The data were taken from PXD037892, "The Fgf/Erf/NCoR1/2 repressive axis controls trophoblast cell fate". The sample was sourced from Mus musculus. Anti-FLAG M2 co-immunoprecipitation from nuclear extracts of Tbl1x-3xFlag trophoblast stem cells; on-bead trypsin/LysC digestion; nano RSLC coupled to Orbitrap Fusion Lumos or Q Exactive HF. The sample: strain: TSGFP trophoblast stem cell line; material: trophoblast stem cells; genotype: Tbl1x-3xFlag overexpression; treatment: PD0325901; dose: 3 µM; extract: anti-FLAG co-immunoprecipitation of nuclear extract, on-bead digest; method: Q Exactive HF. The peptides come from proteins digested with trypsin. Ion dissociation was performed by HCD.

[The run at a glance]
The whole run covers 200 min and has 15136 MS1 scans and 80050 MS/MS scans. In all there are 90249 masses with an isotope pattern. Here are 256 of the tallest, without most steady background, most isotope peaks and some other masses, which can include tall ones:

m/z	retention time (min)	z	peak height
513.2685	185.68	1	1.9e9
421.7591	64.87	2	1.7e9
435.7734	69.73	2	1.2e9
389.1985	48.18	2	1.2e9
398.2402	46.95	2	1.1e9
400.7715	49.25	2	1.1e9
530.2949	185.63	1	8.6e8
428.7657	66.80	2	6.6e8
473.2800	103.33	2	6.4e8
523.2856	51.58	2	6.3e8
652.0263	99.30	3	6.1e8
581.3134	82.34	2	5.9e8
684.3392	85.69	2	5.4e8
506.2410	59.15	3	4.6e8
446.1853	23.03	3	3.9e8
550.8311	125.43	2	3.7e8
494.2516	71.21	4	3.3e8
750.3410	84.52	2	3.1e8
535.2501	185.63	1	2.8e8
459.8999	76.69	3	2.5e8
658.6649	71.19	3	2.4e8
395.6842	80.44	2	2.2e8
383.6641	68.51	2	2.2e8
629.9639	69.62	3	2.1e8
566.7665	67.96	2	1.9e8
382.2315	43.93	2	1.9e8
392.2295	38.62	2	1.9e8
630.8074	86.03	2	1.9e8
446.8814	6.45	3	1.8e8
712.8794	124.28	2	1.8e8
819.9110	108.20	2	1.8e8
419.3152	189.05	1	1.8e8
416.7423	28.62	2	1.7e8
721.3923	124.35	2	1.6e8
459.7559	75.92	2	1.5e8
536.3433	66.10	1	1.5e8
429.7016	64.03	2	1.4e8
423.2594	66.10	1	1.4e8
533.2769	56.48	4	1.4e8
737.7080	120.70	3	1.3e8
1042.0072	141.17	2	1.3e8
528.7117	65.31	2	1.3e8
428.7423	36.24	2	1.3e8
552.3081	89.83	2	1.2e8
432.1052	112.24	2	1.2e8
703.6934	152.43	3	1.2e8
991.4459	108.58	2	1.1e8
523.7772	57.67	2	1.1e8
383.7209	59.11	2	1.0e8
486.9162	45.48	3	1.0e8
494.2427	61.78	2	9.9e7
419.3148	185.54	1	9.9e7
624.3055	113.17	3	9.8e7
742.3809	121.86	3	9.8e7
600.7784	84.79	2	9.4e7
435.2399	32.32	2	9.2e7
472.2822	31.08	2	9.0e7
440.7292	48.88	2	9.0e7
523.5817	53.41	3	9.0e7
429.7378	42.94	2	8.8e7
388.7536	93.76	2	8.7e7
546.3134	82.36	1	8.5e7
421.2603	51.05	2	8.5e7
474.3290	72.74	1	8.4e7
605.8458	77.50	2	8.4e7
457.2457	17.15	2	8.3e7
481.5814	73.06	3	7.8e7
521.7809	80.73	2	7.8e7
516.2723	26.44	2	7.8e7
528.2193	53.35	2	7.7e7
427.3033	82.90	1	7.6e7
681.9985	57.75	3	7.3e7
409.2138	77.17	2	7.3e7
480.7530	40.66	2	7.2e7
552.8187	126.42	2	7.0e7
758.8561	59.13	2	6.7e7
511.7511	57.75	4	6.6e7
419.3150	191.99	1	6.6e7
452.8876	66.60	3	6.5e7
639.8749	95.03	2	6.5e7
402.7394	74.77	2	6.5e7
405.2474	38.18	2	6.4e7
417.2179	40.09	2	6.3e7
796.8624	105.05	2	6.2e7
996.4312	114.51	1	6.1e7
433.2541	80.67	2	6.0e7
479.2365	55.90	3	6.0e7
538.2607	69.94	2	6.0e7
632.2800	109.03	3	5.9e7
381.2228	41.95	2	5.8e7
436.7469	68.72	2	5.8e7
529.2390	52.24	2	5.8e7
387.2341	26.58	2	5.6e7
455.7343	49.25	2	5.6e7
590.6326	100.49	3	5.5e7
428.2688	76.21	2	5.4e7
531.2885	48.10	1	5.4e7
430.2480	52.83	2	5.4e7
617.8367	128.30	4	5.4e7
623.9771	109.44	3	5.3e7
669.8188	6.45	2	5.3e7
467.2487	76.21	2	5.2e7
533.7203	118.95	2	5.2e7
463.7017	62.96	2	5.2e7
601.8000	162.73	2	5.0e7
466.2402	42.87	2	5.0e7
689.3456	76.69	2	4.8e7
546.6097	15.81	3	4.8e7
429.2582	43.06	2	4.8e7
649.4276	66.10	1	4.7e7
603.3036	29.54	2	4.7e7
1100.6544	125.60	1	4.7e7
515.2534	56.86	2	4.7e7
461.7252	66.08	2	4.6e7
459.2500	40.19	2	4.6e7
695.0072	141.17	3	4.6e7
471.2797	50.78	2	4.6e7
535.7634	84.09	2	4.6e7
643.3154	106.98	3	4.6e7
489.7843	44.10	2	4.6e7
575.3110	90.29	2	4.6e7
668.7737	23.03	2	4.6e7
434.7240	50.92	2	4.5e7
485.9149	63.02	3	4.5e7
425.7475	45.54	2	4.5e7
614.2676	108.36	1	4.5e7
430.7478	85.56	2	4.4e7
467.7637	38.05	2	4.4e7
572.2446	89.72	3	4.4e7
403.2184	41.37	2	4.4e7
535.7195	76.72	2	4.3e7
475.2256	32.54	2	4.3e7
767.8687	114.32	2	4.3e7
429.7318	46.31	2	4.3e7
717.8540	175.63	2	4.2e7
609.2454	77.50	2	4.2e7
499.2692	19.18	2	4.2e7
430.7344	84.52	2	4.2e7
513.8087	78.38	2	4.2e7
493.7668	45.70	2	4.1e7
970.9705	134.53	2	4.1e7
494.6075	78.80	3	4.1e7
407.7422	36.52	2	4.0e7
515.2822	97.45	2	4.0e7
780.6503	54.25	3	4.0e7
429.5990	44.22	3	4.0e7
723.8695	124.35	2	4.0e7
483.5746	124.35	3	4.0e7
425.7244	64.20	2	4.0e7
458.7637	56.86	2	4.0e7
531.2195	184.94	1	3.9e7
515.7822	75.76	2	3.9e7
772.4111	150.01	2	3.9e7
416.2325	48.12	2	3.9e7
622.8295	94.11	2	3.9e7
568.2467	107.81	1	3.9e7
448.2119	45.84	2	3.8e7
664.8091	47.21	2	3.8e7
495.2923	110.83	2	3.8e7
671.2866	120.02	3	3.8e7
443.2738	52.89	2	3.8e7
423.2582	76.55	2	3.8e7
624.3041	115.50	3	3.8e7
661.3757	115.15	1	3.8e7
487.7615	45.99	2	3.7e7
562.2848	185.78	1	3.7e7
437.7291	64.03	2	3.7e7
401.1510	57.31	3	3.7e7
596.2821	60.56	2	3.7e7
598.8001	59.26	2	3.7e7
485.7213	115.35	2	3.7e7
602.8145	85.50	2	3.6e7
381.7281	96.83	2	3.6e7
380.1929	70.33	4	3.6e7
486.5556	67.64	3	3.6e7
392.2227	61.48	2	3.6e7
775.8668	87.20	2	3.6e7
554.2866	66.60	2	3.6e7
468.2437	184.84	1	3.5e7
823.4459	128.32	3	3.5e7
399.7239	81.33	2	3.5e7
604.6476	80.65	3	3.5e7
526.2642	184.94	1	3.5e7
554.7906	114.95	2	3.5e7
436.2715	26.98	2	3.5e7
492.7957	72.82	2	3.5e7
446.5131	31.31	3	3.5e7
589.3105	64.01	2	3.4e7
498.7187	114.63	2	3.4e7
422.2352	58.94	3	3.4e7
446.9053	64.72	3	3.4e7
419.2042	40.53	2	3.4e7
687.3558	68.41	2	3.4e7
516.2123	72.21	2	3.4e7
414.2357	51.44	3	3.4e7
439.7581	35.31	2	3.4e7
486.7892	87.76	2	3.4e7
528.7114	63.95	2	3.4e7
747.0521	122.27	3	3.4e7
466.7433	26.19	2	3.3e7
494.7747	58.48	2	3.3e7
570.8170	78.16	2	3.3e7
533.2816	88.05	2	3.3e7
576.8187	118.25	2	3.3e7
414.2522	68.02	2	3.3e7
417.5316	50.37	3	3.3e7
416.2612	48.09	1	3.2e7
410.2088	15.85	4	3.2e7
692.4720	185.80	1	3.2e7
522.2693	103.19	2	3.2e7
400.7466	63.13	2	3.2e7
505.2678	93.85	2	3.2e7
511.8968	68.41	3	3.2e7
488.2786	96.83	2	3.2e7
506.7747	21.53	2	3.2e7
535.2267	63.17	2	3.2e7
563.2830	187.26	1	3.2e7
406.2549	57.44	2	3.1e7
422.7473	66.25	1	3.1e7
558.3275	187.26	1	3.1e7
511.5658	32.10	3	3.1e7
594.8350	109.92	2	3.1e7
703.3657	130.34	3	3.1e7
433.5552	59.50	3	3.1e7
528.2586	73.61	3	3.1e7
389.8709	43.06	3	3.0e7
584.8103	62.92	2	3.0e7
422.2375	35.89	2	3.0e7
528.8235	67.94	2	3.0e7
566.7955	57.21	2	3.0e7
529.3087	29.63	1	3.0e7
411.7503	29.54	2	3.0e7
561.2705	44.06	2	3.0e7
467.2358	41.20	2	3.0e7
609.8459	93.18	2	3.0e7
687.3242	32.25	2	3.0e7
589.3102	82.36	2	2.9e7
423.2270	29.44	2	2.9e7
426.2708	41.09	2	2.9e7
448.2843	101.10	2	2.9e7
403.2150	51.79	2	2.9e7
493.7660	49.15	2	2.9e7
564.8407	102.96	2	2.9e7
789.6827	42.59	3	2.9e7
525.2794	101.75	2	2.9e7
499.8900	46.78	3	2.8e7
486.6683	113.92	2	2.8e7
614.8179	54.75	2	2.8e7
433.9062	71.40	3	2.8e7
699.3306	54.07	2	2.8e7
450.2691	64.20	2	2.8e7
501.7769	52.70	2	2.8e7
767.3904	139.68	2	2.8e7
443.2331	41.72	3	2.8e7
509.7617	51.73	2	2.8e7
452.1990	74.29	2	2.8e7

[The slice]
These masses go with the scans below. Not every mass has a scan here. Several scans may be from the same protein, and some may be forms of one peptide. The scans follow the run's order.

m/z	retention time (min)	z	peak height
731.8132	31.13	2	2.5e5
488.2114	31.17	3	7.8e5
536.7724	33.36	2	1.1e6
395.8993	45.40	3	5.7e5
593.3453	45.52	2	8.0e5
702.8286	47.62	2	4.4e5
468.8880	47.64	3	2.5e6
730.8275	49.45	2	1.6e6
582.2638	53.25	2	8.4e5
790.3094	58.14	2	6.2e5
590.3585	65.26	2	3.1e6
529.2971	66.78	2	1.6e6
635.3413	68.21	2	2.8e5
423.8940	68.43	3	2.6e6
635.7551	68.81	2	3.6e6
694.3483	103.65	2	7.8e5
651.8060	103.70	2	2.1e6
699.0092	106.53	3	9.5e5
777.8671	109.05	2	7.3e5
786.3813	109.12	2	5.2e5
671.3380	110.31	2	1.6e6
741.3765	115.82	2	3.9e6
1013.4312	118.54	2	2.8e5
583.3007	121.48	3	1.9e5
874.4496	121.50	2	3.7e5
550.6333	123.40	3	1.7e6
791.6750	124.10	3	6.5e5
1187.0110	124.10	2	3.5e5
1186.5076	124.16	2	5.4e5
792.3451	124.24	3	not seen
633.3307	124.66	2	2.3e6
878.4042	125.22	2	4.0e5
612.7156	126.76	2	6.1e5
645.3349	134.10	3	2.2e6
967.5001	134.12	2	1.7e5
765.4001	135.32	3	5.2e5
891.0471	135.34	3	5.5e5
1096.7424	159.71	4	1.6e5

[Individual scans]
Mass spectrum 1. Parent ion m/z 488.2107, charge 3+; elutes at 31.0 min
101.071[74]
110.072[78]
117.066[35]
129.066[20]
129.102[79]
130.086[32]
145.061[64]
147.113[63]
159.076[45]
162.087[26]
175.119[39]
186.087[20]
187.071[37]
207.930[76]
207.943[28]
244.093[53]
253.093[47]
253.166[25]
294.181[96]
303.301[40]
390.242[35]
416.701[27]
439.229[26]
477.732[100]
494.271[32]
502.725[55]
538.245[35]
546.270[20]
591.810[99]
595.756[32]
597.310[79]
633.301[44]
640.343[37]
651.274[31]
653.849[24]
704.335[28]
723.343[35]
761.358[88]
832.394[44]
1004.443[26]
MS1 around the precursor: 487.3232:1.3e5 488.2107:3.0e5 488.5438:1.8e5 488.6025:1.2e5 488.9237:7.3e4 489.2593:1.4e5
Ion assignments: 147.113 (y1 +K), 294.181 (y2 +F), 546.270 (y4 +HD), 633.301 (y5 +S), 704.335 (y6 +A), 761.358 (y7 +G), 832.394 (y8 +A), 416.701 (y8++), 1004.443 (y10 +GD), 502.725 (y10++), 538.245 (y11++ +A), 595.756 (y12++ +D), 145.061 (b2 +SG), 129.102 (y1-H2O), 130.086 (y1-NH3), 651.274 (y13-NH3++), 117.066 (a2), 129.066 (AG internal), 159.076 (AS internal), 186.087 (GQ internal), 187.071 (DA internal), 244.093 (QD internal), 253.093 (HD internal), 101.071 (imm. Q), 110.072 (imm. H)
Top hit: SGQDAGDAGASHDFK
ID confidence: 99%
Lower-ranked matches: none close

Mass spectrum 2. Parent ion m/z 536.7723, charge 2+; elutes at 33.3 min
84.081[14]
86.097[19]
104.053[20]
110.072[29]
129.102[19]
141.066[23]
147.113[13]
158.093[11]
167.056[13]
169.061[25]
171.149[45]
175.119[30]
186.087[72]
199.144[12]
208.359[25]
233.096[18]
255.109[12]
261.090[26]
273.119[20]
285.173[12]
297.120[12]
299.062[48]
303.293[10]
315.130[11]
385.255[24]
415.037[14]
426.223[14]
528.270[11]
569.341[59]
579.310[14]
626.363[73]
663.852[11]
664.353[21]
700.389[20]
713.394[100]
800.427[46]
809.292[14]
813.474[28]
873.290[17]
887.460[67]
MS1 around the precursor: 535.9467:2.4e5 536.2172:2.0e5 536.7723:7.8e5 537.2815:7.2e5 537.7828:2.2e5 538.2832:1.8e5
Ion assignments: 175.119 (y1 +R), 385.255 (y3 +PL), 569.341 (y5 +PS), 285.173 (y5++), 626.363 (y6 +G), 713.394 (y7 +S), 800.427 (y8 +S), 887.460 (y9 +S), 186.087 (b2 +AN), 273.119 (b3 +S), 169.061 (b2-NH3), 255.109 (b3-H2O), 158.093 (a2), 86.097 (imm. L/I)
Top hit: ANSSSGPSPLR
ID confidence: 99%
Lower-ranked matches: none close

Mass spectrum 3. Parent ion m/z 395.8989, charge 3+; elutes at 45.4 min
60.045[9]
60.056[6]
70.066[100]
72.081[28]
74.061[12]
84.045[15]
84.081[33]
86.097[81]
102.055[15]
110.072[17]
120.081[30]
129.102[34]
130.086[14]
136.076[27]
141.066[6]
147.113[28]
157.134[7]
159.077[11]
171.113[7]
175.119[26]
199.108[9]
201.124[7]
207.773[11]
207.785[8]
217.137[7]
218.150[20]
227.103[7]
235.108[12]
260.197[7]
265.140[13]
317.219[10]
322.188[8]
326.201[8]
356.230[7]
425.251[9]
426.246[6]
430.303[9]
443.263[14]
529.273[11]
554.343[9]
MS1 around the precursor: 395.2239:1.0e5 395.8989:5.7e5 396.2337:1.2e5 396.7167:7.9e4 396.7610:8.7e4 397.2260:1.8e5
Ion assignments: 147.113 (y1 +K), 74.061 (y1++), 218.150 (y2 +A), 317.219 (y3 +V), 430.303 (y4 +L), 356.230 (b3 +KQV), 443.263 (b4 +S), 129.102 (y1-H2O), 130.086 (y1-NH3), 201.124 (y2-NH3), 120.081 (b2-H2O++), 425.251 (b4-H2O), 171.113 (VA internal), 60.045 (imm. S), 70.066 (imm. P), 72.081 (imm. V), 84.045 (imm. E-H2O), 84.081 (imm. K-NH3), 86.097 (imm. L/I), 102.055 (imm. E)
Top hit: KQVSPSELVAK
ID confidence: 99%
Lower-ranked matches: none close

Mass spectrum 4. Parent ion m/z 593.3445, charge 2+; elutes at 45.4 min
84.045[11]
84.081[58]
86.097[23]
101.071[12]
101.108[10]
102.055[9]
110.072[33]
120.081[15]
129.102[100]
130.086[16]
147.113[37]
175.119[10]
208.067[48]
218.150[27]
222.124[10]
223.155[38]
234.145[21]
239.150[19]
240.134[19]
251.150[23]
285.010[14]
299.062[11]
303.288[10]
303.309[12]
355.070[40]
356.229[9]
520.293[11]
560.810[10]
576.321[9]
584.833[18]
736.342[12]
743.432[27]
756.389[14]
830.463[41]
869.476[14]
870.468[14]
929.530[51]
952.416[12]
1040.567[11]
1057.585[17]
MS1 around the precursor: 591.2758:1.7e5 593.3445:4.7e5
Same neutral mass as scan 3, at another charge and at about the same time. Recurring here: that scan's b3, y1 and y2.
Ion assignments: 147.113 (y1 +K), 218.150 (y2 +A), 743.432 (y7), 830.463 (y8 +S), 929.530 (y9 +V), 1057.585 (y10 +Q), 356.229 (b3 +KQV), 756.389 (b7), 869.476 (b8 +L), 520.293 (b10++ +VA), 129.102 (y1-H2O), 130.086 (y1-NH3), 1040.567 (y10-NH3), 239.150 (b2-H2O), 240.134 (b2-NH3), 101.108 (a1), 584.833 (precursor-NH3++), 84.045 (imm. E-H2O), 84.081 (imm. K-NH3), 86.097 (imm. L/I), 101.071 (imm. Q), 102.055 (imm. E)
Top hit: KQVSPSELVAK
ID confidence: 99%
Lower-ranked matches: none close

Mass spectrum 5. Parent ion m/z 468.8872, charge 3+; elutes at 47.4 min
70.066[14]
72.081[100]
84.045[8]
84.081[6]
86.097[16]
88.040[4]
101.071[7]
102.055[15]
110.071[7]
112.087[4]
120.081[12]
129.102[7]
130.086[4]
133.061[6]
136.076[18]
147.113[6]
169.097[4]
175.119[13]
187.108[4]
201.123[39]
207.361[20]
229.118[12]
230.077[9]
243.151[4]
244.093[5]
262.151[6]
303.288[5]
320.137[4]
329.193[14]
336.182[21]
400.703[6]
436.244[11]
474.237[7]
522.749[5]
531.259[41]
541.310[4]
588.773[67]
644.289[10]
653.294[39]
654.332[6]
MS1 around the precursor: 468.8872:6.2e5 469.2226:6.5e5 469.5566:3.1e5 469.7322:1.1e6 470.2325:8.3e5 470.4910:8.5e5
Ion assignments: 175.119 (y1 +R), 329.193 (y3 +PG), 243.151 (y4++ +R), 336.182 (y6++ +GE), 400.703 (y7++ +E), 474.237 (y8++ +F), 531.259 (y9++ +N), 588.773 (y10++ +D), 653.294 (y11++ +E), 229.118 (b2 +VE), 654.332 (y6-NH3), 522.749 (y9-NH3++), 644.289 (y11-H2O++), 201.123 (a2), 230.077 (DN internal), 70.066 (imm. P), 72.081 (imm. V), 84.045 (imm. E-H2O), 88.040 (imm. D), 102.055 (imm. E), 112.087 (imm. R-NH3), 120.081 (imm. F)
Top hit: VEDNFEGERPGR
ID confidence: 99%
Lower-ranked matches: none close

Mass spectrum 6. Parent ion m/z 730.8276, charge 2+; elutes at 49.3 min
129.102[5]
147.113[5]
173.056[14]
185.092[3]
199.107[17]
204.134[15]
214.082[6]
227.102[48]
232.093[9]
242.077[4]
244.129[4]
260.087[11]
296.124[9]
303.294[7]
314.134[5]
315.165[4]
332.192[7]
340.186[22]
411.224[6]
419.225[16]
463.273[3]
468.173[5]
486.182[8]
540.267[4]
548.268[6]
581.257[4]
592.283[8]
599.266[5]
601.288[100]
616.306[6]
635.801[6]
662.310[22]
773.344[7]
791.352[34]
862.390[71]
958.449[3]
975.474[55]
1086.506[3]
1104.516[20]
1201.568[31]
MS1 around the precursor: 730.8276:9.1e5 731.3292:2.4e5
Ion assignments: 147.113 (y1 +K), 204.134 (y2 +G), 332.192 (y3 +Q), 419.225 (y4 +S), 548.268 (y5 +E), 662.310 (y6 +N), 791.352 (y7 +E), 862.390 (y8 +A), 975.474 (y9 +L), 1104.516 (y10 +E), 1201.568 (y11 +P), 601.288 (y11++), 173.056 (b2 +DG), 260.087 (b3 +S), 486.182 (b5 +PE), 599.266 (b6 +L), 129.102 (y1-H2O), 315.165 (y3-NH3), 773.344 (y7-H2O), 958.449 (y9-NH3), 1086.506 (y10-H2O), 592.283 (y11-H2O++), 635.801 (y12-H2O++), 242.077 (b3-H2O), 468.173 (b5-H2O), 581.257 (b6-H2O), 232.093 (a3), 185.092 (SP internal), 199.107 (PE-CO internal), 227.102 (PE internal), 296.124 (SPE-H2O internal), 314.134 (SPE internal), 340.186 (PEL internal), 411.224 (PELA internal), 540.267 (PELAE internal)
Top hit: DGSPELAENESQGK
ID confidence: 99%
Lower-ranked matches: none close

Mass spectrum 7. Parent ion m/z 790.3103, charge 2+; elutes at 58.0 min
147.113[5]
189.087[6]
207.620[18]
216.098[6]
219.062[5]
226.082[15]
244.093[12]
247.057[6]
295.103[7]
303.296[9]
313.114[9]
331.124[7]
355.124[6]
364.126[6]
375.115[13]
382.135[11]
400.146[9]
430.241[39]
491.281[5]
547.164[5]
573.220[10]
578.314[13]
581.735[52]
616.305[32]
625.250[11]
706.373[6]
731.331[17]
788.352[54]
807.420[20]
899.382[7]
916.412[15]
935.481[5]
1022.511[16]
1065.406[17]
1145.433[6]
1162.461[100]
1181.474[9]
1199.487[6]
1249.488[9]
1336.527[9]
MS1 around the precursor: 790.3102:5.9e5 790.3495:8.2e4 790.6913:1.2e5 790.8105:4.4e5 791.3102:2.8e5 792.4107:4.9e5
Ion assignments: 430.241 (y4), 616.305 (y6 +GE), 731.331 (y7 +N[+0.9840]), 788.352 (y8 +G), 916.412 (y9 +Q), 1065.406 (y10 +C[+45.9877]), 1162.461 (y11 +P), 581.735 (y11++), 1249.488 (y12 +S), 625.250 (y12++), 1336.527 (y13 +S), 244.093 (b2 +EN), 331.124 (b3 +S), 899.382 (y9-NH3), 1145.433 (y11-NH3), 573.220 (y11-NH3++), 226.082 (b2-H2O), 313.114 (b3-H2O), 400.146 (b4-H2O), 216.098 (a2), 219.062 (PC[+45.9877]-CO internal), 247.057 (PC[+45.9877] internal), 375.115 (PC[+45.9877]Q internal), 547.164 (PC[+45.9877]QGN[+0.9840] internal)
Top hit: ENSSPC[+45.9877]QGN[+0.9840]GEPASR
ID confidence: 99%
Lower-ranked matches: none close

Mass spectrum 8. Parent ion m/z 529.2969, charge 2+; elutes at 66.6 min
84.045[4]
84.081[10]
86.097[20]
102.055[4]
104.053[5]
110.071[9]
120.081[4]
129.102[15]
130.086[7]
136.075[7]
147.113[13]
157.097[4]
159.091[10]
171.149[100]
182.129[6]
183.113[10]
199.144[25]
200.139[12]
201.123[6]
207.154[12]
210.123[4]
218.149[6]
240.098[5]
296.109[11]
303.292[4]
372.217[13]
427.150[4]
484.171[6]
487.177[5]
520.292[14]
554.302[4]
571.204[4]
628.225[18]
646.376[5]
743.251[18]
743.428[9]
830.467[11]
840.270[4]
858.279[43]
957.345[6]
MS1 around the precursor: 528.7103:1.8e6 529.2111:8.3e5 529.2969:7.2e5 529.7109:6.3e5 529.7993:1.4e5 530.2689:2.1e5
Against scan 4, this peptide measures about 128.10 Da lighter. The peaks in common include that scan's y1, y2, y7 and y8.
Ion assignments: 147.113 (y1 +K), 218.149 (y2 +A), 646.376 (y6), 743.428 (y7 +P), 372.217 (y7++), 830.467 (y8 +S), 129.102 (y1-H2O), 130.086 (y1-NH3), 201.123 (y2-NH3), 210.123 (b2-H2O), 200.139 (a2), 520.292 (precursor-H2O++), 84.045 (imm. E-H2O), 84.081 (imm. K-NH3), 86.097 (imm. L/I), 102.055 (imm. E)
Top hit: QVSPSELVAK
ID confidence: 99%
Lower-ranked matches: none close

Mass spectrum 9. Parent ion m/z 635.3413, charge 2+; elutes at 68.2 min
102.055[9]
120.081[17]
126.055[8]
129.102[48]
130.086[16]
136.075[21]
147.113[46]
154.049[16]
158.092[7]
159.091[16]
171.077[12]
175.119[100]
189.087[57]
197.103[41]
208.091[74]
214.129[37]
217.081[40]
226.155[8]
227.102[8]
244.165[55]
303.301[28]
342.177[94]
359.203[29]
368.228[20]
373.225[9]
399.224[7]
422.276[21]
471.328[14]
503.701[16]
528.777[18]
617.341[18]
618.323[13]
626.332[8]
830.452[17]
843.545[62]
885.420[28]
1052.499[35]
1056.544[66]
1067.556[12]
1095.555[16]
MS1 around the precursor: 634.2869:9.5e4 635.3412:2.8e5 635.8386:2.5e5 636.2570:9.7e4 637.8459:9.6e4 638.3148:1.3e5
Ion assignments: 175.119 (y1 +R), 830.452 (y7), 1056.544 (y9 +PE), 528.777 (y9++), 214.129 (b2 +GR), 885.420 (b8), 1095.555 (b10 +PL), 158.092 (y1-NH3), 368.228 (y3-NH3), 197.103 (b2-NH3), 1067.556 (a10), 626.332 (precursor-H2O++), 102.055 (imm. E), 159.091 (imm. W)
Top hit: GRPETSAWPLR
ID confidence: 90%
Lower-ranked matches: none close

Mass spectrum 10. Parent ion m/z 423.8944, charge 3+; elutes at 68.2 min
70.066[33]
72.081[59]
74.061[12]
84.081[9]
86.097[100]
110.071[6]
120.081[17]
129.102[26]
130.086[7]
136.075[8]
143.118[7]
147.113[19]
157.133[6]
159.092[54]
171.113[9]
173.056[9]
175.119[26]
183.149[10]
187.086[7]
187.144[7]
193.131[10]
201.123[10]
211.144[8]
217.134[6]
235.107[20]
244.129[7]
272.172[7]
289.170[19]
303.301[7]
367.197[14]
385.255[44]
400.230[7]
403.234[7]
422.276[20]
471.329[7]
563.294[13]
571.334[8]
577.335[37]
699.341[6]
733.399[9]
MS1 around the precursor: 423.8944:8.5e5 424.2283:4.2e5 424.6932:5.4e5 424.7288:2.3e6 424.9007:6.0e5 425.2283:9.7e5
Ion assignments: 175.119 (y1 +R), 385.255 (y3 +PL), 193.131 (y3++), 571.334 (y4 +W), 699.341 (b7), 183.149 (PL-CO internal), 211.144 (PL internal), 70.066 (imm. P), 74.061 (imm. T), 86.097 (imm. L/I), 159.092 (imm. W)
Top hit: GRPETSAWPLR
ID confidence: 90%
Lower-ranked matches: none close

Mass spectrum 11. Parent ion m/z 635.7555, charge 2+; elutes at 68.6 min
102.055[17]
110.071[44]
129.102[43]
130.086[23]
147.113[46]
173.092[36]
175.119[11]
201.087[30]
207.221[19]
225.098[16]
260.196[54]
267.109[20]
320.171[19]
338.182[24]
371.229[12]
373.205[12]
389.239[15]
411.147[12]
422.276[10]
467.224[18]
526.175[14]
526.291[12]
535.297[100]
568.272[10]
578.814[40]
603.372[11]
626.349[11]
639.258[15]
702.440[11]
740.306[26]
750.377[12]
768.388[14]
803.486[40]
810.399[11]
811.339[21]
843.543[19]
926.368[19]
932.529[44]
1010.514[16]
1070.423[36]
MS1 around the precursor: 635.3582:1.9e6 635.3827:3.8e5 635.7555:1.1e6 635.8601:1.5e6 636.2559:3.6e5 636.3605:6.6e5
Ion assignments: 175.119 (y1 +R), 411.147 (y3 +C[+45.9877]S), 526.175 (y4 +D), 639.258 (y5 +L), 740.306 (y6 +T), 811.339 (y7 +A), 926.368 (y8 +D), 1070.423 (y10 +GS), 201.087 (b2 +AE), 173.092 (a2), 102.055 (imm. E)
Top hit: AEGSDATLDC[+45.9877]SR
ID confidence: 99%
Lower-ranked matches: none close
Probably mixed in: LSHETVTIELK [z=2] - 147.113 (y1), 260.196 (y2), 338.182 (b3), 389.239 (y3), 467.224 (b4), 568.272 (b5), 603.372 (y5), 702.440 (y6), 768.388 (b7), 803.486 (y7), 932.529 (y8), 1010.514 (b9)

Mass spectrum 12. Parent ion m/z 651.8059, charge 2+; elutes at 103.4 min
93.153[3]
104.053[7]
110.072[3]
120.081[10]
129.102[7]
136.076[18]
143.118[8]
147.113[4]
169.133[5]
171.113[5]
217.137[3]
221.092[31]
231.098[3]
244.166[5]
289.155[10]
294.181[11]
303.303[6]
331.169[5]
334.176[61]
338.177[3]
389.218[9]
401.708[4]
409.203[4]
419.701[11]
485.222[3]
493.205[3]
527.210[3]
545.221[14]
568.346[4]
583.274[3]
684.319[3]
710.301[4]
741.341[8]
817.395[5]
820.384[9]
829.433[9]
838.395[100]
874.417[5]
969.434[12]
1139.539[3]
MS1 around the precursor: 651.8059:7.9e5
Ion assignments: 147.113 (y1 +K), 294.181 (y2 +F), 409.203 (y3 +D), 583.274 (y5 +SS), 684.319 (y6 +T), 741.341 (y7 +G), 838.395 (y8 +P), 419.701 (y8++), 969.434 (y9 +M), 485.222 (y9++), 1139.539 (y11 +GL), 221.092 (b2 +YG), 334.176 (b3 +L), 129.102 (y1-H2O), 820.384 (y8-H2O), 143.118 (GL-CO internal), 171.113 (GL internal), 545.221 (PGTSSD internal), 104.053 (imm. M), 120.081 (imm. F), 136.076 (imm. Y)
Top hit: YGLMPGTSSDFK
ID confidence: 99%
Lower-ranked matches: none close

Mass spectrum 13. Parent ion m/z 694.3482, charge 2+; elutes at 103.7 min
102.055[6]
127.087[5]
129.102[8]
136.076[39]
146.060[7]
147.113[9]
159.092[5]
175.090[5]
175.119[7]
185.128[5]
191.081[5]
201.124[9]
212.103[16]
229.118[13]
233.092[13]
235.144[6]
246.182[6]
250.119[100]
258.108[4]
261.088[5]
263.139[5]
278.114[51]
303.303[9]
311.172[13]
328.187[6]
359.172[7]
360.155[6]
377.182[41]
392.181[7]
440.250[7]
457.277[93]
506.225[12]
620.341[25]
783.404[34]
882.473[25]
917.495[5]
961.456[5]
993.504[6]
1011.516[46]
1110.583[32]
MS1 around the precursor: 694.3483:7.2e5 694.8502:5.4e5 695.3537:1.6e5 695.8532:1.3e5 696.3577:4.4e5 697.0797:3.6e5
Ion assignments: 147.113 (y1 +K), 246.182 (y2 +V), 457.277 (y4 +PN), 620.341 (y5 +Y), 783.404 (y6 +Y), 882.473 (y7 +V), 1011.516 (y8 +E), 1110.583 (y9 +V), 278.114 (b2 +NY), 377.182 (b3 +V), 506.225 (b4 +E), 129.102 (y1-H2O), 440.250 (y4-NH3), 993.504 (y8-H2O), 261.088 (b2-NH3), 359.172 (b3-H2O), 360.155 (b3-NH3), 250.119 (a2), 201.124 (VE-CO internal), 212.103 (PN internal), 229.118 (VE internal), 235.144 (YV-CO internal), 263.139 (YV internal), 311.172 (PNV internal), 328.187 (VEV internal), 392.181 (YVE internal), 102.055 (imm. E), 136.076 (imm. Y)
Top hit: NYVEVYYPNVK
ID confidence: 99%
Lower-ranked matches: none close

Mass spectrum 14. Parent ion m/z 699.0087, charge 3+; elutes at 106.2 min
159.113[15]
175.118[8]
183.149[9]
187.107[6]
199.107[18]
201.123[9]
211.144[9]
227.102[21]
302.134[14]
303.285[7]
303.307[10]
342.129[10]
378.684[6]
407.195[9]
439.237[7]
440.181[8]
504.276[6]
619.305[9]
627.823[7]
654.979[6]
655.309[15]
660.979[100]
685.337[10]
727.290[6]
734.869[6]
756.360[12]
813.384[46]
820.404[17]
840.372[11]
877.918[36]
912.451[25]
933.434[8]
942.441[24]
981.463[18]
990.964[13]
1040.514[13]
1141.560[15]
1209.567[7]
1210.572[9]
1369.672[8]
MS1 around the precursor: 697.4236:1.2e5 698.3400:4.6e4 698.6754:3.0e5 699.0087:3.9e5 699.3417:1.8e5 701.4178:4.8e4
Ion assignments: 175.118 (y1 +R), 504.276 (y4 +ELS), 619.305 (y5 +D), 756.360 (y6 +H), 378.684 (y6++), 813.384 (y7 +G), 407.195 (y7++), 912.451 (y8 +V), 1040.514 (y9 +Q), 1141.560 (y10 +T), 627.823 (y11++ +L), 1369.672 (y12 +D), 685.337 (y12++), 734.869 (y13++ +V), 820.404 (y16++ +GGG), 877.918 (y17++ +D), 942.441 (y18++ +E), 990.964 (y19++ +P), 660.979 (y19+++), 211.144 (b2 +IP), 840.372 (b9), 933.434 (y18-H2O++), 183.149 (a2), 199.107 (PE-CO internal), 201.123 (LS internal), 227.102 (PE internal), 342.129 (PED internal)
Top hit: IPEDGGGVDLTQVGHDELSR selected as M+1
ID confidence: 99%
Lower-ranked matches: none close

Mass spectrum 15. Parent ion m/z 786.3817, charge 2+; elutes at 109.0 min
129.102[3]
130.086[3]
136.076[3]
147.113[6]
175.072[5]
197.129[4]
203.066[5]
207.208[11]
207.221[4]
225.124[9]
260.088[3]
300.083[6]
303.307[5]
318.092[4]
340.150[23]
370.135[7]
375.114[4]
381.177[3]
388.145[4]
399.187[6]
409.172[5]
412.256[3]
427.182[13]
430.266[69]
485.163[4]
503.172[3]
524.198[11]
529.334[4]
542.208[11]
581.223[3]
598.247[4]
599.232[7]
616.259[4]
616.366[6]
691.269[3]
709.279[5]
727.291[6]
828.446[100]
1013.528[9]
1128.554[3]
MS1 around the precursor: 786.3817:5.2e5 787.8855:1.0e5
Ion assignments: 147.113 (y1 +K), 430.266 (y4 +PSV), 529.334 (y5 +V), 616.366 (y6 +S), 828.446 (y8 +PD), 1013.528 (y10 +GQ), 1128.554 (y11 +D), 616.259 (b6), 129.102 (y1-H2O), 130.086 (y1-NH3), 412.256 (y4-H2O), 225.124 (b2-NH3), 340.150 (b3-NH3), 427.182 (b4-NH3), 542.208 (b5-NH3), 598.247 (b6-H2O), 599.232 (b6-NH3), 727.291 (b7-NH3), 175.072 (DS-CO internal), 197.129 (VP internal), 203.066 (DS internal), 260.088 (SDG internal), 300.083 (DSD-H2O internal), 318.092 (DSD internal), 375.114 (DSDG internal), 388.145 (SDGQ internal), 399.187 (PDSV internal)
Top hit: QLDSDGQPDSVPSVK
ID confidence: 99%
Lower-ranked matches: none close

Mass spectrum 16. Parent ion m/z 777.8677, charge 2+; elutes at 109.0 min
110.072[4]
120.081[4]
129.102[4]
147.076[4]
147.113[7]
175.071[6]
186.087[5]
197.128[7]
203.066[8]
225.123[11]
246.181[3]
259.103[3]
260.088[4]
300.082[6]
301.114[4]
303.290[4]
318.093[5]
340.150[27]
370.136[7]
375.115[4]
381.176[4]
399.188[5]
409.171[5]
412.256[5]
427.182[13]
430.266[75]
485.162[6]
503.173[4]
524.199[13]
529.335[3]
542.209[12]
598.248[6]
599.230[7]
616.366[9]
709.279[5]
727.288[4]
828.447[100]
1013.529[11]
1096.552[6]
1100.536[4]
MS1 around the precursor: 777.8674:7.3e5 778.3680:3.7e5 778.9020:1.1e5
Compared with scan 15, the neutral mass is about 17.03 Da lighter. Recurring here: scan 15's y1, y4, y5, y6, y8 and y10. Moved by the same mass: that scan's b6 to 599.230.
Ion assignments: 147.113 (y1 +K), 246.181 (y2 +V), 430.266 (y4 +PS), 529.335 (y5 +V), 616.366 (y6 +S), 828.447 (y8 +PD), 1013.529 (y10 +GQ), 225.123 (b2 +[-17.0265]-QL), 340.150 (b3 +D), 427.182 (b4 +S), 542.209 (b5 +D), 599.230 (b6 +G), 727.288 (b7 +Q), 129.102 (y1-H2O), 412.256 (y4-H2O), 409.171 (b4-H2O), 524.199 (b5-H2O), 709.279 (b7-H2O), 197.128 (a2), 399.188 (a4), 175.071 (DS-CO internal), 186.087 (GQ internal), 203.066 (DS internal), 260.088 (SDG internal), 300.082 (DSD-H2O internal), 301.114 (DGQ internal), 318.093 (DSD internal), 375.115 (DSDG internal)
Top hit: [-17.0265]-QLDSDGQPDSVPSVK
ID confidence: 99%
Lower-ranked matches: none close

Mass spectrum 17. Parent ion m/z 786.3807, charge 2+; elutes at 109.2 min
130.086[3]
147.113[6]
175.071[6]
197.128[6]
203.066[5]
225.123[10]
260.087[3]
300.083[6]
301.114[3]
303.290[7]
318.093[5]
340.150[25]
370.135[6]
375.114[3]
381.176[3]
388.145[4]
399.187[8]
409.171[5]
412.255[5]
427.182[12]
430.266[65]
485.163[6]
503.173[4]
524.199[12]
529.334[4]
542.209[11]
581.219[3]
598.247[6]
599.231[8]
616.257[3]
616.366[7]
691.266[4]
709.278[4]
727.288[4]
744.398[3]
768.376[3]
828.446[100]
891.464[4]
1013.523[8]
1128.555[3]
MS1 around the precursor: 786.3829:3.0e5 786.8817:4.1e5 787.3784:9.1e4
The same precursor as scan 15 and at about the same time. The peaks in common include that scan's b6, y1, y4, y5, y6, y8, y10 and y11.
Ion assignments: 147.113 (y1 +K), 430.266 (y4 +PSV), 529.334 (y5 +V), 616.366 (y6 +S), 828.446 (y8 +PD), 1013.523 (y10 +GQ), 1128.555 (y11 +D), 616.257 (b6), 130.086 (y1-NH3), 412.255 (y4-H2O), 225.123 (b2-NH3), 340.150 (b3-NH3), 427.182 (b4-NH3), 542.209 (b5-NH3), 598.247 (b6-H2O), 599.231 (b6-NH3), 727.288 (b7-NH3), 175.071 (DS-CO internal), 197.128 (VP internal), 203.066 (DS internal), 260.087 (SDG internal), 300.083 (DSD-H2O internal), 301.114 (DGQ internal), 318.093 (DSD internal), 375.114 (DSDG internal), 388.145 (SDGQ internal), 399.187 (PDSV internal)
Top hit: QLDSDGQPDSVPSVK
ID confidence: 99%
Lower-ranked matches: none close

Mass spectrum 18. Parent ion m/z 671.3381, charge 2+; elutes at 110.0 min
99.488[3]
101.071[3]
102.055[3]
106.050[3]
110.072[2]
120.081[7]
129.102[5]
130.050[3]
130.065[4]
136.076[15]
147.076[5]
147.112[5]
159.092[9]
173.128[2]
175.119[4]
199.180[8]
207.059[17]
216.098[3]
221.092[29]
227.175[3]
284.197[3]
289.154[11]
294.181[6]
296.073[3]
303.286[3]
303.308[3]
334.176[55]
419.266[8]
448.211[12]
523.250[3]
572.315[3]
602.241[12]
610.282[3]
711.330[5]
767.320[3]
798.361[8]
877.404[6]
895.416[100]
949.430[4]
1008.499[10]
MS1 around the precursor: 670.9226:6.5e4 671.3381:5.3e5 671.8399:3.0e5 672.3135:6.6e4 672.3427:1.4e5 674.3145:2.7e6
Ion assignments: 147.112 (y1 +K), 294.181 (y2 +F), 523.250 (y4 +ND), 610.282 (y5 +S), 711.330 (y6 +T), 798.361 (y7 +S), 895.416 (y8 +P), 448.211 (y8++), 1008.499 (y9 +L), 221.092 (b2 +YG), 334.176 (b3 +L), 129.102 (y1-H2O), 877.404 (y8-H2O), 199.180 (LL-CO internal), 227.175 (LL internal), 284.197 (GLL internal), 602.241 (PSTSND internal), 120.081 (imm. F), 136.076 (imm. Y)
Top hit: YGLLPSTSNDFK
ID confidence: 99%
Lower-ranked matches: none close

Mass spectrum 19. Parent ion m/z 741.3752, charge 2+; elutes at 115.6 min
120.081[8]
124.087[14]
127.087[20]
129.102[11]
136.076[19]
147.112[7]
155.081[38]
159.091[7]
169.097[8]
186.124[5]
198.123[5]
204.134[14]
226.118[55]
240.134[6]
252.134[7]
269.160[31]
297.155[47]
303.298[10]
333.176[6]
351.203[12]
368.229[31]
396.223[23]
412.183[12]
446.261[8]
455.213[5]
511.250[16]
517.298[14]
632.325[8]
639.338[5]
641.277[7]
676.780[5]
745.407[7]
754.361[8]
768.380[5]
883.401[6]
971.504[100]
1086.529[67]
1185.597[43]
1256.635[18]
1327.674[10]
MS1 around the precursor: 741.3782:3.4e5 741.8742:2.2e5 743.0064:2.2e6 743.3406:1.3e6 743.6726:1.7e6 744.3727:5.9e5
Ion assignments: 147.112 (y1 +K), 204.134 (y2 +G), 333.176 (y3 +E), 446.261 (y4 +L), 517.298 (y5 +A), 632.325 (y6 +D), 745.407 (y7 +L), 971.504 (y9 +PE), 1086.529 (y10 +D), 1185.597 (y11 +V), 1256.635 (y12 +A), 1327.674 (y13 +A), 155.081 (b2 +GP), 226.118 (b3 +A), 297.155 (b4 +A), 396.223 (b5 +V), 511.250 (b6 +D), 129.102 (y1-H2O), 186.124 (y2-H2O), 127.087 (a2), 198.123 (a3), 269.160 (a4), 368.229 (a5), 169.097 (PA internal), 240.134 (PAA internal), 455.213 (DPEL internal), 639.338 (PELDAL internal)
Top hit: GPAAVDPELDALEGK
ID confidence: 99%
Lower-ranked matches: none close

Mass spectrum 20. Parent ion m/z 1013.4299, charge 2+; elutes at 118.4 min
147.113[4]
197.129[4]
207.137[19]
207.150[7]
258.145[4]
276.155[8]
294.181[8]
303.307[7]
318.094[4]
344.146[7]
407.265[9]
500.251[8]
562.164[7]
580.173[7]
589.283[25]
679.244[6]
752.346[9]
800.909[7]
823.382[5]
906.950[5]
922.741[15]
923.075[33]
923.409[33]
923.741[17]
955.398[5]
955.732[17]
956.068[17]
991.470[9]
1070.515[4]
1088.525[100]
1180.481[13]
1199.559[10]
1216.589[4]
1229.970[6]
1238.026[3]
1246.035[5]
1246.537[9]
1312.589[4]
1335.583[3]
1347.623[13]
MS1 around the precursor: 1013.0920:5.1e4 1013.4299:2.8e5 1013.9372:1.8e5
Ion assignments: 147.113 (y1 +K), 589.283 (y5), 752.346 (y6 +Y), 823.382 (y7 +A), 991.470 (y9 +PA), 1088.525 (y10 +P), 1216.589 (y11 +Q), 1347.623 (y12 +M), 344.146 (b3 +VED), 580.173 (b5 +C[+45.9877]S), 679.244 (b6 +V), 1070.515 (y10-H2O), 1199.559 (y11-NH3), 562.164 (b5-H2O), 500.251 (PPAAY internal)
Top hit: VEDC[+45.9877]SVMQPPAAYPEESK
ID confidence: 98%
Lower-ranked matches: none close

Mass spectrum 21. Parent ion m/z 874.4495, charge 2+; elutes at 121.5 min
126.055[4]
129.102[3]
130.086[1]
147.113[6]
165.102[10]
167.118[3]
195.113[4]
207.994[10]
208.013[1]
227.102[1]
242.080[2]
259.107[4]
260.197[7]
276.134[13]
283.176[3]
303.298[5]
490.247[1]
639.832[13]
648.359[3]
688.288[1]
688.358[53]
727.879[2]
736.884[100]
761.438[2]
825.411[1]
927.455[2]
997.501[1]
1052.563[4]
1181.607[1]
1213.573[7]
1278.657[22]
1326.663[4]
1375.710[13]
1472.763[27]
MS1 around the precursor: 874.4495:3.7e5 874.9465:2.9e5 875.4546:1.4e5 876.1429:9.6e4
Ion assignments: 147.113 (y1 +K), 260.197 (y2 +L), 648.359 (y6), 761.438 (y7 +L), 1052.563 (y9 +YQ), 1181.607 (y10 +E), 1278.657 (y11 +P), 639.832 (y11++), 1375.710 (y12 +P), 688.358 (y12++), 1472.763 (y13 +P), 736.884 (y13++), 276.134 (b2 +FQ), 129.102 (y1-H2O), 130.086 (y1-NH3), 727.879 (y13-H2O++), 259.107 (b2-NH3), 167.118 (PP-CO internal), 195.113 (PP internal), 227.102 (PE internal)
Top hit: FQPPPEYQLTASELK
ID confidence: 99%
Lower-ranked matches: none close

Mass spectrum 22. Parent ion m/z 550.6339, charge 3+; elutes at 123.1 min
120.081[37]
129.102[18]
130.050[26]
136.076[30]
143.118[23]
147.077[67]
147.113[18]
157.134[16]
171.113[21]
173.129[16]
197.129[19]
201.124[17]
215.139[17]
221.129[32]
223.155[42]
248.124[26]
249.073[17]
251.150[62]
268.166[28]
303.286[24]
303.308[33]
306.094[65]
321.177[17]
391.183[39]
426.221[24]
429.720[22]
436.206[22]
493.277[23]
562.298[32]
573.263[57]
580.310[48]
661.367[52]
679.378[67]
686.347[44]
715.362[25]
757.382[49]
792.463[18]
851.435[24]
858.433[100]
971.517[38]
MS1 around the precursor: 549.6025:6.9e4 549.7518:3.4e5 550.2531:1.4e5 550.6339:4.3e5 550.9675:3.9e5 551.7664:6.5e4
Ion assignments: 147.113 (y1 +K), 321.177 (y3 +SS), 436.206 (y4 +D), 573.263 (y5 +H), 686.347 (y6 +L), 757.382 (y7 +A), 858.433 (y8 +T), 429.720 (y8++), 971.517 (y9 +L), 251.150 (b2 +HL), 493.277 (b4 +LE), 580.310 (b5 +S), 679.378 (b6 +V), 792.463 (b7 +L), 129.102 (y1-H2O), 562.298 (b5-H2O), 661.367 (b6-H2O), 223.155 (a2), 197.129 (LT-H2O internal), 215.139 (LT internal)
Top hit: HLLESVLTALHDSSK
ID confidence: 99%
Lower-ranked matches: none close

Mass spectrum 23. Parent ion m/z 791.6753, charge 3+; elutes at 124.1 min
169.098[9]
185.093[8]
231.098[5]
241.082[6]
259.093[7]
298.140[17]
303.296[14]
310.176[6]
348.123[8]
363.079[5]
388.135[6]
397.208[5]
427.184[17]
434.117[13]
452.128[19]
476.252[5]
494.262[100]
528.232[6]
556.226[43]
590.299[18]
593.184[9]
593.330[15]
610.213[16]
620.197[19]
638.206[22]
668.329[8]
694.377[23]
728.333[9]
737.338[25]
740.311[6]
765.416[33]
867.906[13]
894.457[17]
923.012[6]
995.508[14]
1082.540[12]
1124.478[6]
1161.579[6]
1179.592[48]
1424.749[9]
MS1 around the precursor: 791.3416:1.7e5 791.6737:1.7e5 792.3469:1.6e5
Ion assignments: 310.176 (y2 +YK), 397.208 (y3 +S), 494.262 (y4 +P), 593.330 (y5 +V), 694.377 (y6 +T), 765.416 (y7 +A), 894.457 (y8 +E), 995.508 (y9 +T), 1082.540 (y10 +S), 1179.592 (y11 +P), 590.299 (y11++), 867.906 (y16++), 452.128 (b5), 638.206 (b6 +W), 476.252 (y4-H2O), 1161.579 (y11-H2O), 363.079 (b4-H2O), 434.117 (b5-H2O), 620.197 (b6-H2O), 610.213 (a6), 169.098 (PA internal), 185.093 (PS internal), 231.098 (TE internal), 241.082 (EE-H2O internal), 259.093 (EE internal), 298.140 (PAE internal), 388.135 (EEE internal), 427.184 (PAEE internal), 556.226 (PAEEE internal)
Top hit: SGSC[+45.9877]AWPAEEEPSTEATVPSYK selected as M+1
ID confidence: 99%
Lower-ranked matches: none close

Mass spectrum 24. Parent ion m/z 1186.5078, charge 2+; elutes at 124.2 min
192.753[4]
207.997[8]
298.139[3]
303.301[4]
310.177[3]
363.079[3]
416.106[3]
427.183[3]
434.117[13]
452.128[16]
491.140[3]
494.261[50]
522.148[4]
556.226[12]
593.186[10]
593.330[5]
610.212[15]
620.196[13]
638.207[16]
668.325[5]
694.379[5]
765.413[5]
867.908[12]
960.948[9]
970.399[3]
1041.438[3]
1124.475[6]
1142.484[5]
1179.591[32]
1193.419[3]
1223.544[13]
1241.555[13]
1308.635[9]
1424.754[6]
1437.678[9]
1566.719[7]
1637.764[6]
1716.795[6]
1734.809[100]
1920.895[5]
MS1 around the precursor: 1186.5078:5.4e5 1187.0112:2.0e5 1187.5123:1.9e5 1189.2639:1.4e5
Ion assignments: 310.177 (y2 +YK), 494.261 (y4 +PS), 593.330 (y5 +V), 694.379 (y6 +T), 765.413 (y7 +A), 1179.591 (y11), 1308.635 (y12 +E), 1437.678 (y13 +E), 1566.719 (y14 +E), 1637.764 (y15 +A), 1734.809 (y16 +P), 867.908 (y16++), 1920.895 (y17 +W), 960.948 (y17++), 452.128 (b5), 638.207 (b6 +W), 1193.419 (b11), 1716.795 (y16-H2O), 363.079 (b4-H2O), 434.117 (b5-H2O), 620.196 (b6-H2O), 610.212 (a6), 298.139 (PAE internal), 427.183 (PAEE internal), 556.226 (PAEEE internal)
Top hit: SGSC[+45.9877]AWPAEEEPSTEATVPSYK
ID confidence: 99%
Lower-ranked matches: none close

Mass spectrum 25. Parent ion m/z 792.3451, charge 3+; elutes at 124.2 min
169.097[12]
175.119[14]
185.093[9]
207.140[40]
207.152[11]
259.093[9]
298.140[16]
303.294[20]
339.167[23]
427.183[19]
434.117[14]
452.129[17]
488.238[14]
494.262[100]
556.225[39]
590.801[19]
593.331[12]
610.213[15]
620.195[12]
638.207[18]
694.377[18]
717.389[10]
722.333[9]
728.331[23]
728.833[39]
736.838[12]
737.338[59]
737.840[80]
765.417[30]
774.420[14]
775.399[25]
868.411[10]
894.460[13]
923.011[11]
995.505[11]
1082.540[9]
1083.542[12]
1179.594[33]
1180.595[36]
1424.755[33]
Ion assignments: 494.262 (y4), 593.331 (y5 +V), 694.377 (y6 +T), 765.417 (y7 +A), 894.460 (y8 +E), 995.505 (y9 +T), 1082.540 (y10 +S), 1179.594 (y11 +P), 452.129 (b5), 638.207 (b6 +W), 434.117 (b5-H2O), 620.195 (b6-H2O), 610.213 (a6), 298.140 (PAE internal), 427.183 (PAEE internal), 556.225 (PAEEE internal), 1083.542 (y10 isotope), 1180.595 (y11 isotope)
Top hit: SGSC[+45.9877]AWPAEEEPSTEATVPSYK selected as M+3
ID confidence: 90%
Lower-ranked matches: none close

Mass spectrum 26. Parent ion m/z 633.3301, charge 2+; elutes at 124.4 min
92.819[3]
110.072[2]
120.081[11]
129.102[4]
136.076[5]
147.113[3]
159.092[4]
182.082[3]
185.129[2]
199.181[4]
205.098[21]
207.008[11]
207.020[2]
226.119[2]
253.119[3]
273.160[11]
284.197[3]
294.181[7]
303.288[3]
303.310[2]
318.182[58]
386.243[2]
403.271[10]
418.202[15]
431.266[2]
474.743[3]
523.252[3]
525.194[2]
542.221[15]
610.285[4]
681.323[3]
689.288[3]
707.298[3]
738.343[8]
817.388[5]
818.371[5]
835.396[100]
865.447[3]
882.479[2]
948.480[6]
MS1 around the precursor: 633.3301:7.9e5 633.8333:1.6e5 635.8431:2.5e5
Ion assignments: 147.113 (y1 +K), 294.181 (y2 +F), 523.252 (y4 +ND), 610.285 (y5 +S), 681.323 (y6 +A), 738.343 (y7 +G), 835.396 (y8 +P), 418.202 (y8++), 948.480 (y9 +L), 474.743 (y9++), 205.098 (b2 +FG), 318.182 (b3 +L), 431.266 (b4 +L), 129.102 (y1-H2O), 817.388 (y8-H2O), 818.371 (y8-NH3), 403.271 (a4), 226.119 (PGA internal), 284.197 (GLL internal), 542.221 (PGASND internal), 120.081 (imm. F)
Top hit: FGLLPGASNDFK
ID confidence: 99%
Lower-ranked matches: none close

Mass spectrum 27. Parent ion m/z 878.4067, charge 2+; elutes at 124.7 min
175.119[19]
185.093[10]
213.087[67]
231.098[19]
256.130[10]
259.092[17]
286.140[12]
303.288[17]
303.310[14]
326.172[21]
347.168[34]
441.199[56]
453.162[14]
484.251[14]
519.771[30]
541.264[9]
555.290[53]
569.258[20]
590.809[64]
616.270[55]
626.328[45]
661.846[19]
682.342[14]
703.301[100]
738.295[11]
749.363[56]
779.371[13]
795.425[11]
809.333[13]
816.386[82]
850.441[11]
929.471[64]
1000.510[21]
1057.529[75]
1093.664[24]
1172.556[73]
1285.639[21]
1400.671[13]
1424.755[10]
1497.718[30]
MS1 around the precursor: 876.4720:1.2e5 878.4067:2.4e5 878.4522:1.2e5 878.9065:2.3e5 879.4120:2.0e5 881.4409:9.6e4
Ion assignments: 175.119 (y1 +R), 347.168 (y3 +GD), 616.270 (y6 +GPD), 703.301 (y7 +S), 816.386 (y8 +L), 929.471 (y9 +L), 1000.510 (y10 +A), 1057.529 (y11 +G), 1172.556 (y12 +D), 1285.639 (y13 +L), 1400.671 (y14 +D), 1497.718 (y15 +P), 749.363 (y15++), 259.092 (b2 +EE), 453.162 (b4-H2O), 738.295 (b7-H2O), 809.333 (b8-H2O), 231.098 (a2), 185.093 (PD-CO internal), 213.087 (PD internal), 286.140 (LDG internal), 326.172 (PDL internal), 441.199 (PDLD internal), 569.258 (PDLDGA internal)
Top hit: EEPDLDGALLSGPDGDR
ID confidence: 99%
Lower-ranked matches: none close

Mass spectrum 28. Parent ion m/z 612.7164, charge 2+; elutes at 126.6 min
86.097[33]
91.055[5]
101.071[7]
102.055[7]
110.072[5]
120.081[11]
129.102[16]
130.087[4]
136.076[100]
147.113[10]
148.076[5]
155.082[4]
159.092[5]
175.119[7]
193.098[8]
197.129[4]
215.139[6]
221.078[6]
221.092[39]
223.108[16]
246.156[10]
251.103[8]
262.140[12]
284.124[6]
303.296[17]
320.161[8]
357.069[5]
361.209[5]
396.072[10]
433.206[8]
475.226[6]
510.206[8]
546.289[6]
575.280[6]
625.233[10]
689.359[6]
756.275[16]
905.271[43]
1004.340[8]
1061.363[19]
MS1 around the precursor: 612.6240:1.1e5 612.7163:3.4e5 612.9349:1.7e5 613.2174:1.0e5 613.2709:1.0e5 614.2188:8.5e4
Ion assignments: 147.113 (y1 +K), 262.140 (y2 +D), 361.209 (y3 +V), 510.206 (y4 +C[+45.9877]), 625.233 (y5 +D), 756.275 (y6 +M), 905.271 (y7 +C[+45.9877]), 1004.340 (y8 +V), 1061.363 (y9 +G), 221.092 (b2 +YG), 320.161 (b3 +V), 129.102 (y1-H2O), 130.087 (y1-NH3), 193.098 (a2), 396.072 (C[+45.9877]MD internal), 136.076 (imm. Y)
Top hit: YGVC[+45.9877]MDC[+45.9877]VDK
ID confidence: 99%
Lower-ranked matches: none close

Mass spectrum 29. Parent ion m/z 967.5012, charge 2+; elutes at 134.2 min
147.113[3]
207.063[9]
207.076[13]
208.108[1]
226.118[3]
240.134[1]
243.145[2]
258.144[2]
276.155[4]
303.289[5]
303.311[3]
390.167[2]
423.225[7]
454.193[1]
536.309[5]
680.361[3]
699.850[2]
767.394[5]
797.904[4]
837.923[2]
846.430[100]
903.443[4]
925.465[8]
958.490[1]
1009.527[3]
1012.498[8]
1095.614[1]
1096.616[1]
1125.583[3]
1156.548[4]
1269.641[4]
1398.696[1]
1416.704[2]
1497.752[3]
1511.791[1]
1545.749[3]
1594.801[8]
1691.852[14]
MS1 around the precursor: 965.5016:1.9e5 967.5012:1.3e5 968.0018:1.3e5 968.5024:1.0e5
Ion assignments: 147.113 (y1 +K), 276.155 (y2 +E), 423.225 (y3 +F), 536.309 (y4 +L), 925.465 (y7 +PYE), 1012.498 (y8 +S), 1125.583 (y9 +L), 1497.752 (y13), 1594.801 (y14 +P), 797.904 (y14++), 1691.852 (y15 +P), 846.430 (y15++), 903.443 (y16++ +N), 243.145 (b2 +KN), 1009.527 (b10), 1269.641 (b12 +PY), 1398.696 (b13 +E), 699.850 (b13++), 1511.791 (b14 +L), 258.144 (y2-H2O), 837.923 (y15-NH3++), 226.118 (b2-NH3), 958.490 (precursor-H2O++), 390.167 (PYE internal), 454.193 (PPSGD internal)
Top hit: KNPPSGDLLSPYELFEK
ID confidence: 99%
Lower-ranked matches: none close

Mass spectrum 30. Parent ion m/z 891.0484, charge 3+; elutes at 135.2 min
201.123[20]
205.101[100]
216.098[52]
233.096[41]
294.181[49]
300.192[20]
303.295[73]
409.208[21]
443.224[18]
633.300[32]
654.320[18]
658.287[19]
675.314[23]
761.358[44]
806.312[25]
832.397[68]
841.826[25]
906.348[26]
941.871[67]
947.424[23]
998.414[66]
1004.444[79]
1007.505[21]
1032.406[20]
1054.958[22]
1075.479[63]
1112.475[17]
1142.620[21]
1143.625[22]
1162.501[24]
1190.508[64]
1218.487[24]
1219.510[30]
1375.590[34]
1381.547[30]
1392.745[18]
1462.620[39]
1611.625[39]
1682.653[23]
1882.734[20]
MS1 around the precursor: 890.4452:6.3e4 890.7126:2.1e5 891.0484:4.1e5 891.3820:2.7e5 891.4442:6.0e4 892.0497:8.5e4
Ion assignments: 294.181 (y2 +FK), 409.208 (y3 +D), 633.300 (y5 +SH), 761.358 (y7 +GA), 832.397 (y8 +A), 947.424 (y9 +D), 1004.444 (y10 +G), 1075.479 (y11 +A), 1190.508 (y12 +D), 1375.590 (y14 +GQ), 1462.620 (y15 +S), 1611.625 (y16 +C[+45.9877]), 806.312 (y16++), 1682.653 (y17 +A), 841.826 (y17++), 906.348 (y18++ +E), 1882.734 (y19 +A), 941.871 (y19++), 998.414 (y20++ +L), 1054.958 (y21++ +L), 1162.501 (y23++ +TN), 233.096 (b2 +TM), 675.314 (b6), 658.287 (b6-NH3), 205.101 (a2), 216.098 (NT internal), 443.224 (NTNL internal)
Top hit: TMNTNLLAEAC[+45.9877]SGQDAGDAGASHDFK selected as M+1
ID confidence: 99%
Lower-ranked matches: none close

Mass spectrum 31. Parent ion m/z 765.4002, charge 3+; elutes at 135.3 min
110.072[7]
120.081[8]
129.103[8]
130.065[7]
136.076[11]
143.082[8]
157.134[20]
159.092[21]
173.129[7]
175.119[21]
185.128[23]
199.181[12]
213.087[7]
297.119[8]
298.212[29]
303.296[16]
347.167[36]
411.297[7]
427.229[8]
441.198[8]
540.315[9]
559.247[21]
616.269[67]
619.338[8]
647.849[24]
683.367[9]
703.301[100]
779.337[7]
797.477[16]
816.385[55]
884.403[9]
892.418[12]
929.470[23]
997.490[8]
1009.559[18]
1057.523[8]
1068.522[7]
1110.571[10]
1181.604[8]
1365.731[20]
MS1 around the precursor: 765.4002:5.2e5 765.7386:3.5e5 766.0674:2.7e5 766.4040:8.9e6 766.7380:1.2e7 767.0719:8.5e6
Relative to scan 27, this peptide measures about 538.38 Da heavier. Shared peaks include that scan's y1, y3, y6, y7, y8, y9 and y11. Moved by the same mass: that scan's b2 to 797.477 (b7 here).
Ion assignments: 175.119 (y1 +R), 347.167 (y3 +GD), 559.247 (y5 +PD), 616.269 (y6 +G), 703.301 (y7 +S), 816.385 (y8 +L), 929.470 (y9 +L), 1057.523 (y11 +GA), 185.128 (b2 +AL), 298.212 (b3 +L), 411.297 (b4 +I), 797.477 (b7 +KEE), 1009.559 (b9 +PD), 619.338 (b11++ +LD), 647.849 (b12++ +G), 1365.731 (b13 +A), 683.367 (b13++), 157.134 (a2), 213.087 (PD internal), 441.198 (PDLD internal)
Top hit: ALLIKEEPDLDGALLSGPDGDR
ID confidence: 99%
Lower-ranked matches: none close

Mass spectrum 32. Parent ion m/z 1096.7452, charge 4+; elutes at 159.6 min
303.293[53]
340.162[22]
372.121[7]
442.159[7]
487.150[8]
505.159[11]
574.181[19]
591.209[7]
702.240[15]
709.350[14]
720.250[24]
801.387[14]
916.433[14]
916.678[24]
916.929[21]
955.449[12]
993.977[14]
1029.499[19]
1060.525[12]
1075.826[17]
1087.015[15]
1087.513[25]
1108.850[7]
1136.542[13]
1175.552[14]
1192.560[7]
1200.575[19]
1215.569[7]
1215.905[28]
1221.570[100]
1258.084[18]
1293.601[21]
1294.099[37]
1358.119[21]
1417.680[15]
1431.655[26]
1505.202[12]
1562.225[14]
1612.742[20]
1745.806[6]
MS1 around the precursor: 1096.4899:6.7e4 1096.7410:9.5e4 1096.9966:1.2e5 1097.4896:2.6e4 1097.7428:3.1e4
Ion assignments: 1060.525 (y9), 1175.552 (y10 +D), 1417.680 (y12 +NK), 709.350 (y12++), 993.977 (y17++), 1029.499 (y18++ +A), 1087.015 (y19++ +D), 1136.542 (y20++ +V), 1200.575 (y21++ +Q), 1258.084 (y22++ +D), 1293.601 (y23++ +A), 1358.119 (y24++ +E), 1431.655 (y25++ +F), 1505.202 (y26++ +F), 1562.225 (y27++ +N), 1612.742 (y28++ +T), 1221.570 (y33+++), 505.159 (b4), 720.250 (b6 +SQ), 1745.806 (y31-H2O++), 372.121 (b3-H2O), 487.150 (b4-H2O), 574.181 (b5-H2O), 702.240 (b6-H2O), 340.162 (QPGG internal), 1087.513 (y19++ isotope), 1294.099 (y23++ isotope)
Top hit: EMEDSQPGGQVTNFFEADQVDAGHFLDNKDQEEALSLDR selected as M+2
ID confidence: 90%
Lower-ranked matches: none close

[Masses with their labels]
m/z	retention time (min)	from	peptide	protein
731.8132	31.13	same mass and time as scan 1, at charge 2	SGQDAGDAGASHDFK	Zbtb10
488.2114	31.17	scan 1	SGQDAGDAGASHDFK	Zbtb10
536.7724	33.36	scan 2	ANSSSGPSPLR	Bend3
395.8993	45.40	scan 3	KQVSPSELVAK	Bend3
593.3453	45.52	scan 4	KQVSPSELVAK	Bend3
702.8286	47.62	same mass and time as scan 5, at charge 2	VEDNFEGERPGR	Bend3
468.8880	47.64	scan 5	VEDNFEGERPGR	Bend3
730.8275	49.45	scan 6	DGSPELAENESQGK	Zbtb10
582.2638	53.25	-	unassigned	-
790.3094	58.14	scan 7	ENSSPC[+45.9877]QGN[+0.9840]GEPASR	Bend3
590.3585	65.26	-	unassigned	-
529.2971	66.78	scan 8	QVSPSELVAK	Bend3
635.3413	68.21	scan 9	GRPETSAWPLR	Zbtb10
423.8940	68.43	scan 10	GRPETSAWPLR	Zbtb10
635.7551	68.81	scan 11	AEGSDATLDC[+45.9877]SR	Bend3
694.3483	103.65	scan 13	NYVEVYYPNVK	Bend3
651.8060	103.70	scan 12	YGLMPGTSSDFK	Zbtb10
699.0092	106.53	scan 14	IPEDGGGVDLTQVGHDELSR selected as M+1	Zbtb10
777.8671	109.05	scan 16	[-17.0265]-QLDSDGQPDSVPSVK	Bend3
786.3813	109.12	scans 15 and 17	QLDSDGQPDSVPSVK	Bend3
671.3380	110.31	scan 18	YGLLPSTSNDFK	Zbtb10
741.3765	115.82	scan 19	GPAAVDPELDALEGK	Zbtb10
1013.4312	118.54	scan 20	VEDC[+45.9877]SVMQPPAAYPEESK	Zbtb10
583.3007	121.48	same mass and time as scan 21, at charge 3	FQPPPEYQLTASELK	Bend3
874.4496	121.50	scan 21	FQPPPEYQLTASELK	Bend3
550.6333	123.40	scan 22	HLLESVLTALHDSSK	Bend3
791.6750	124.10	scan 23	SGSC[+45.9877]AWPAEEEPSTEATVPSYK selected as M+1	Bend3
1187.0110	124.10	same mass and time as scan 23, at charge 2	SGSC[+45.9877]AWPAEEEPSTEATVPSYK selected as M+1	Bend3
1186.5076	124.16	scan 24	SGSC[+45.9877]AWPAEEEPSTEATVPSYK	Bend3
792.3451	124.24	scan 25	SGSC[+45.9877]AWPAEEEPSTEATVPSYK selected as M+3	Bend3
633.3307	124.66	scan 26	FGLLPGASNDFK	Zbtb10
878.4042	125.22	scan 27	EEPDLDGALLSGPDGDR	Zbtb10
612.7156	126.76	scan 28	YGVC[+45.9877]MDC[+45.9877]VDK	Zbtb10
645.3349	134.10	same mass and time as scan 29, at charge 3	KNPPSGDLLSPYELFEK	Bend3
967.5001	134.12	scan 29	KNPPSGDLLSPYELFEK	Bend3
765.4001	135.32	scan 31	ALLIKEEPDLDGALLSGPDGDR	Zbtb10
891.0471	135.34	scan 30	TMNTNLLAEAC[+45.9877]SGQDAGDAGASHDFK selected as M+1	Zbtb10
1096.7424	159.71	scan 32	EMEDSQPGGQVTNFFEADQVDAGHFLDNKDQEEALSLDR selected as M+2	Bend3

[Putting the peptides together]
- Scans 1, 6, 9, 10, 12, 14, 18, 19, 20, 26, 27, 28, 30 and 31: 13 peptides of Zinc finger and BTB domain containing 10 (Zbtb10, E9Q8X5). These scans cover residues 136-146, 152-166, 271-290, 535-548, 587-688 and 794-803 of its 861 residues.
- Scans 2, 3, 4, 5, 7, 8, 11, 13, 15, 16, 17, 21, 22, 23, 24, 25, 29 and 32: 13 peptides of BEN domain-containing protein 3 (Bend3, Q6PAL0). These scans cover residues 21-32, 40-54, 57-71, 88-102, 105-126, 140-167, 226-251, 306-316, 341-379 and 510-521 of its 825 residues.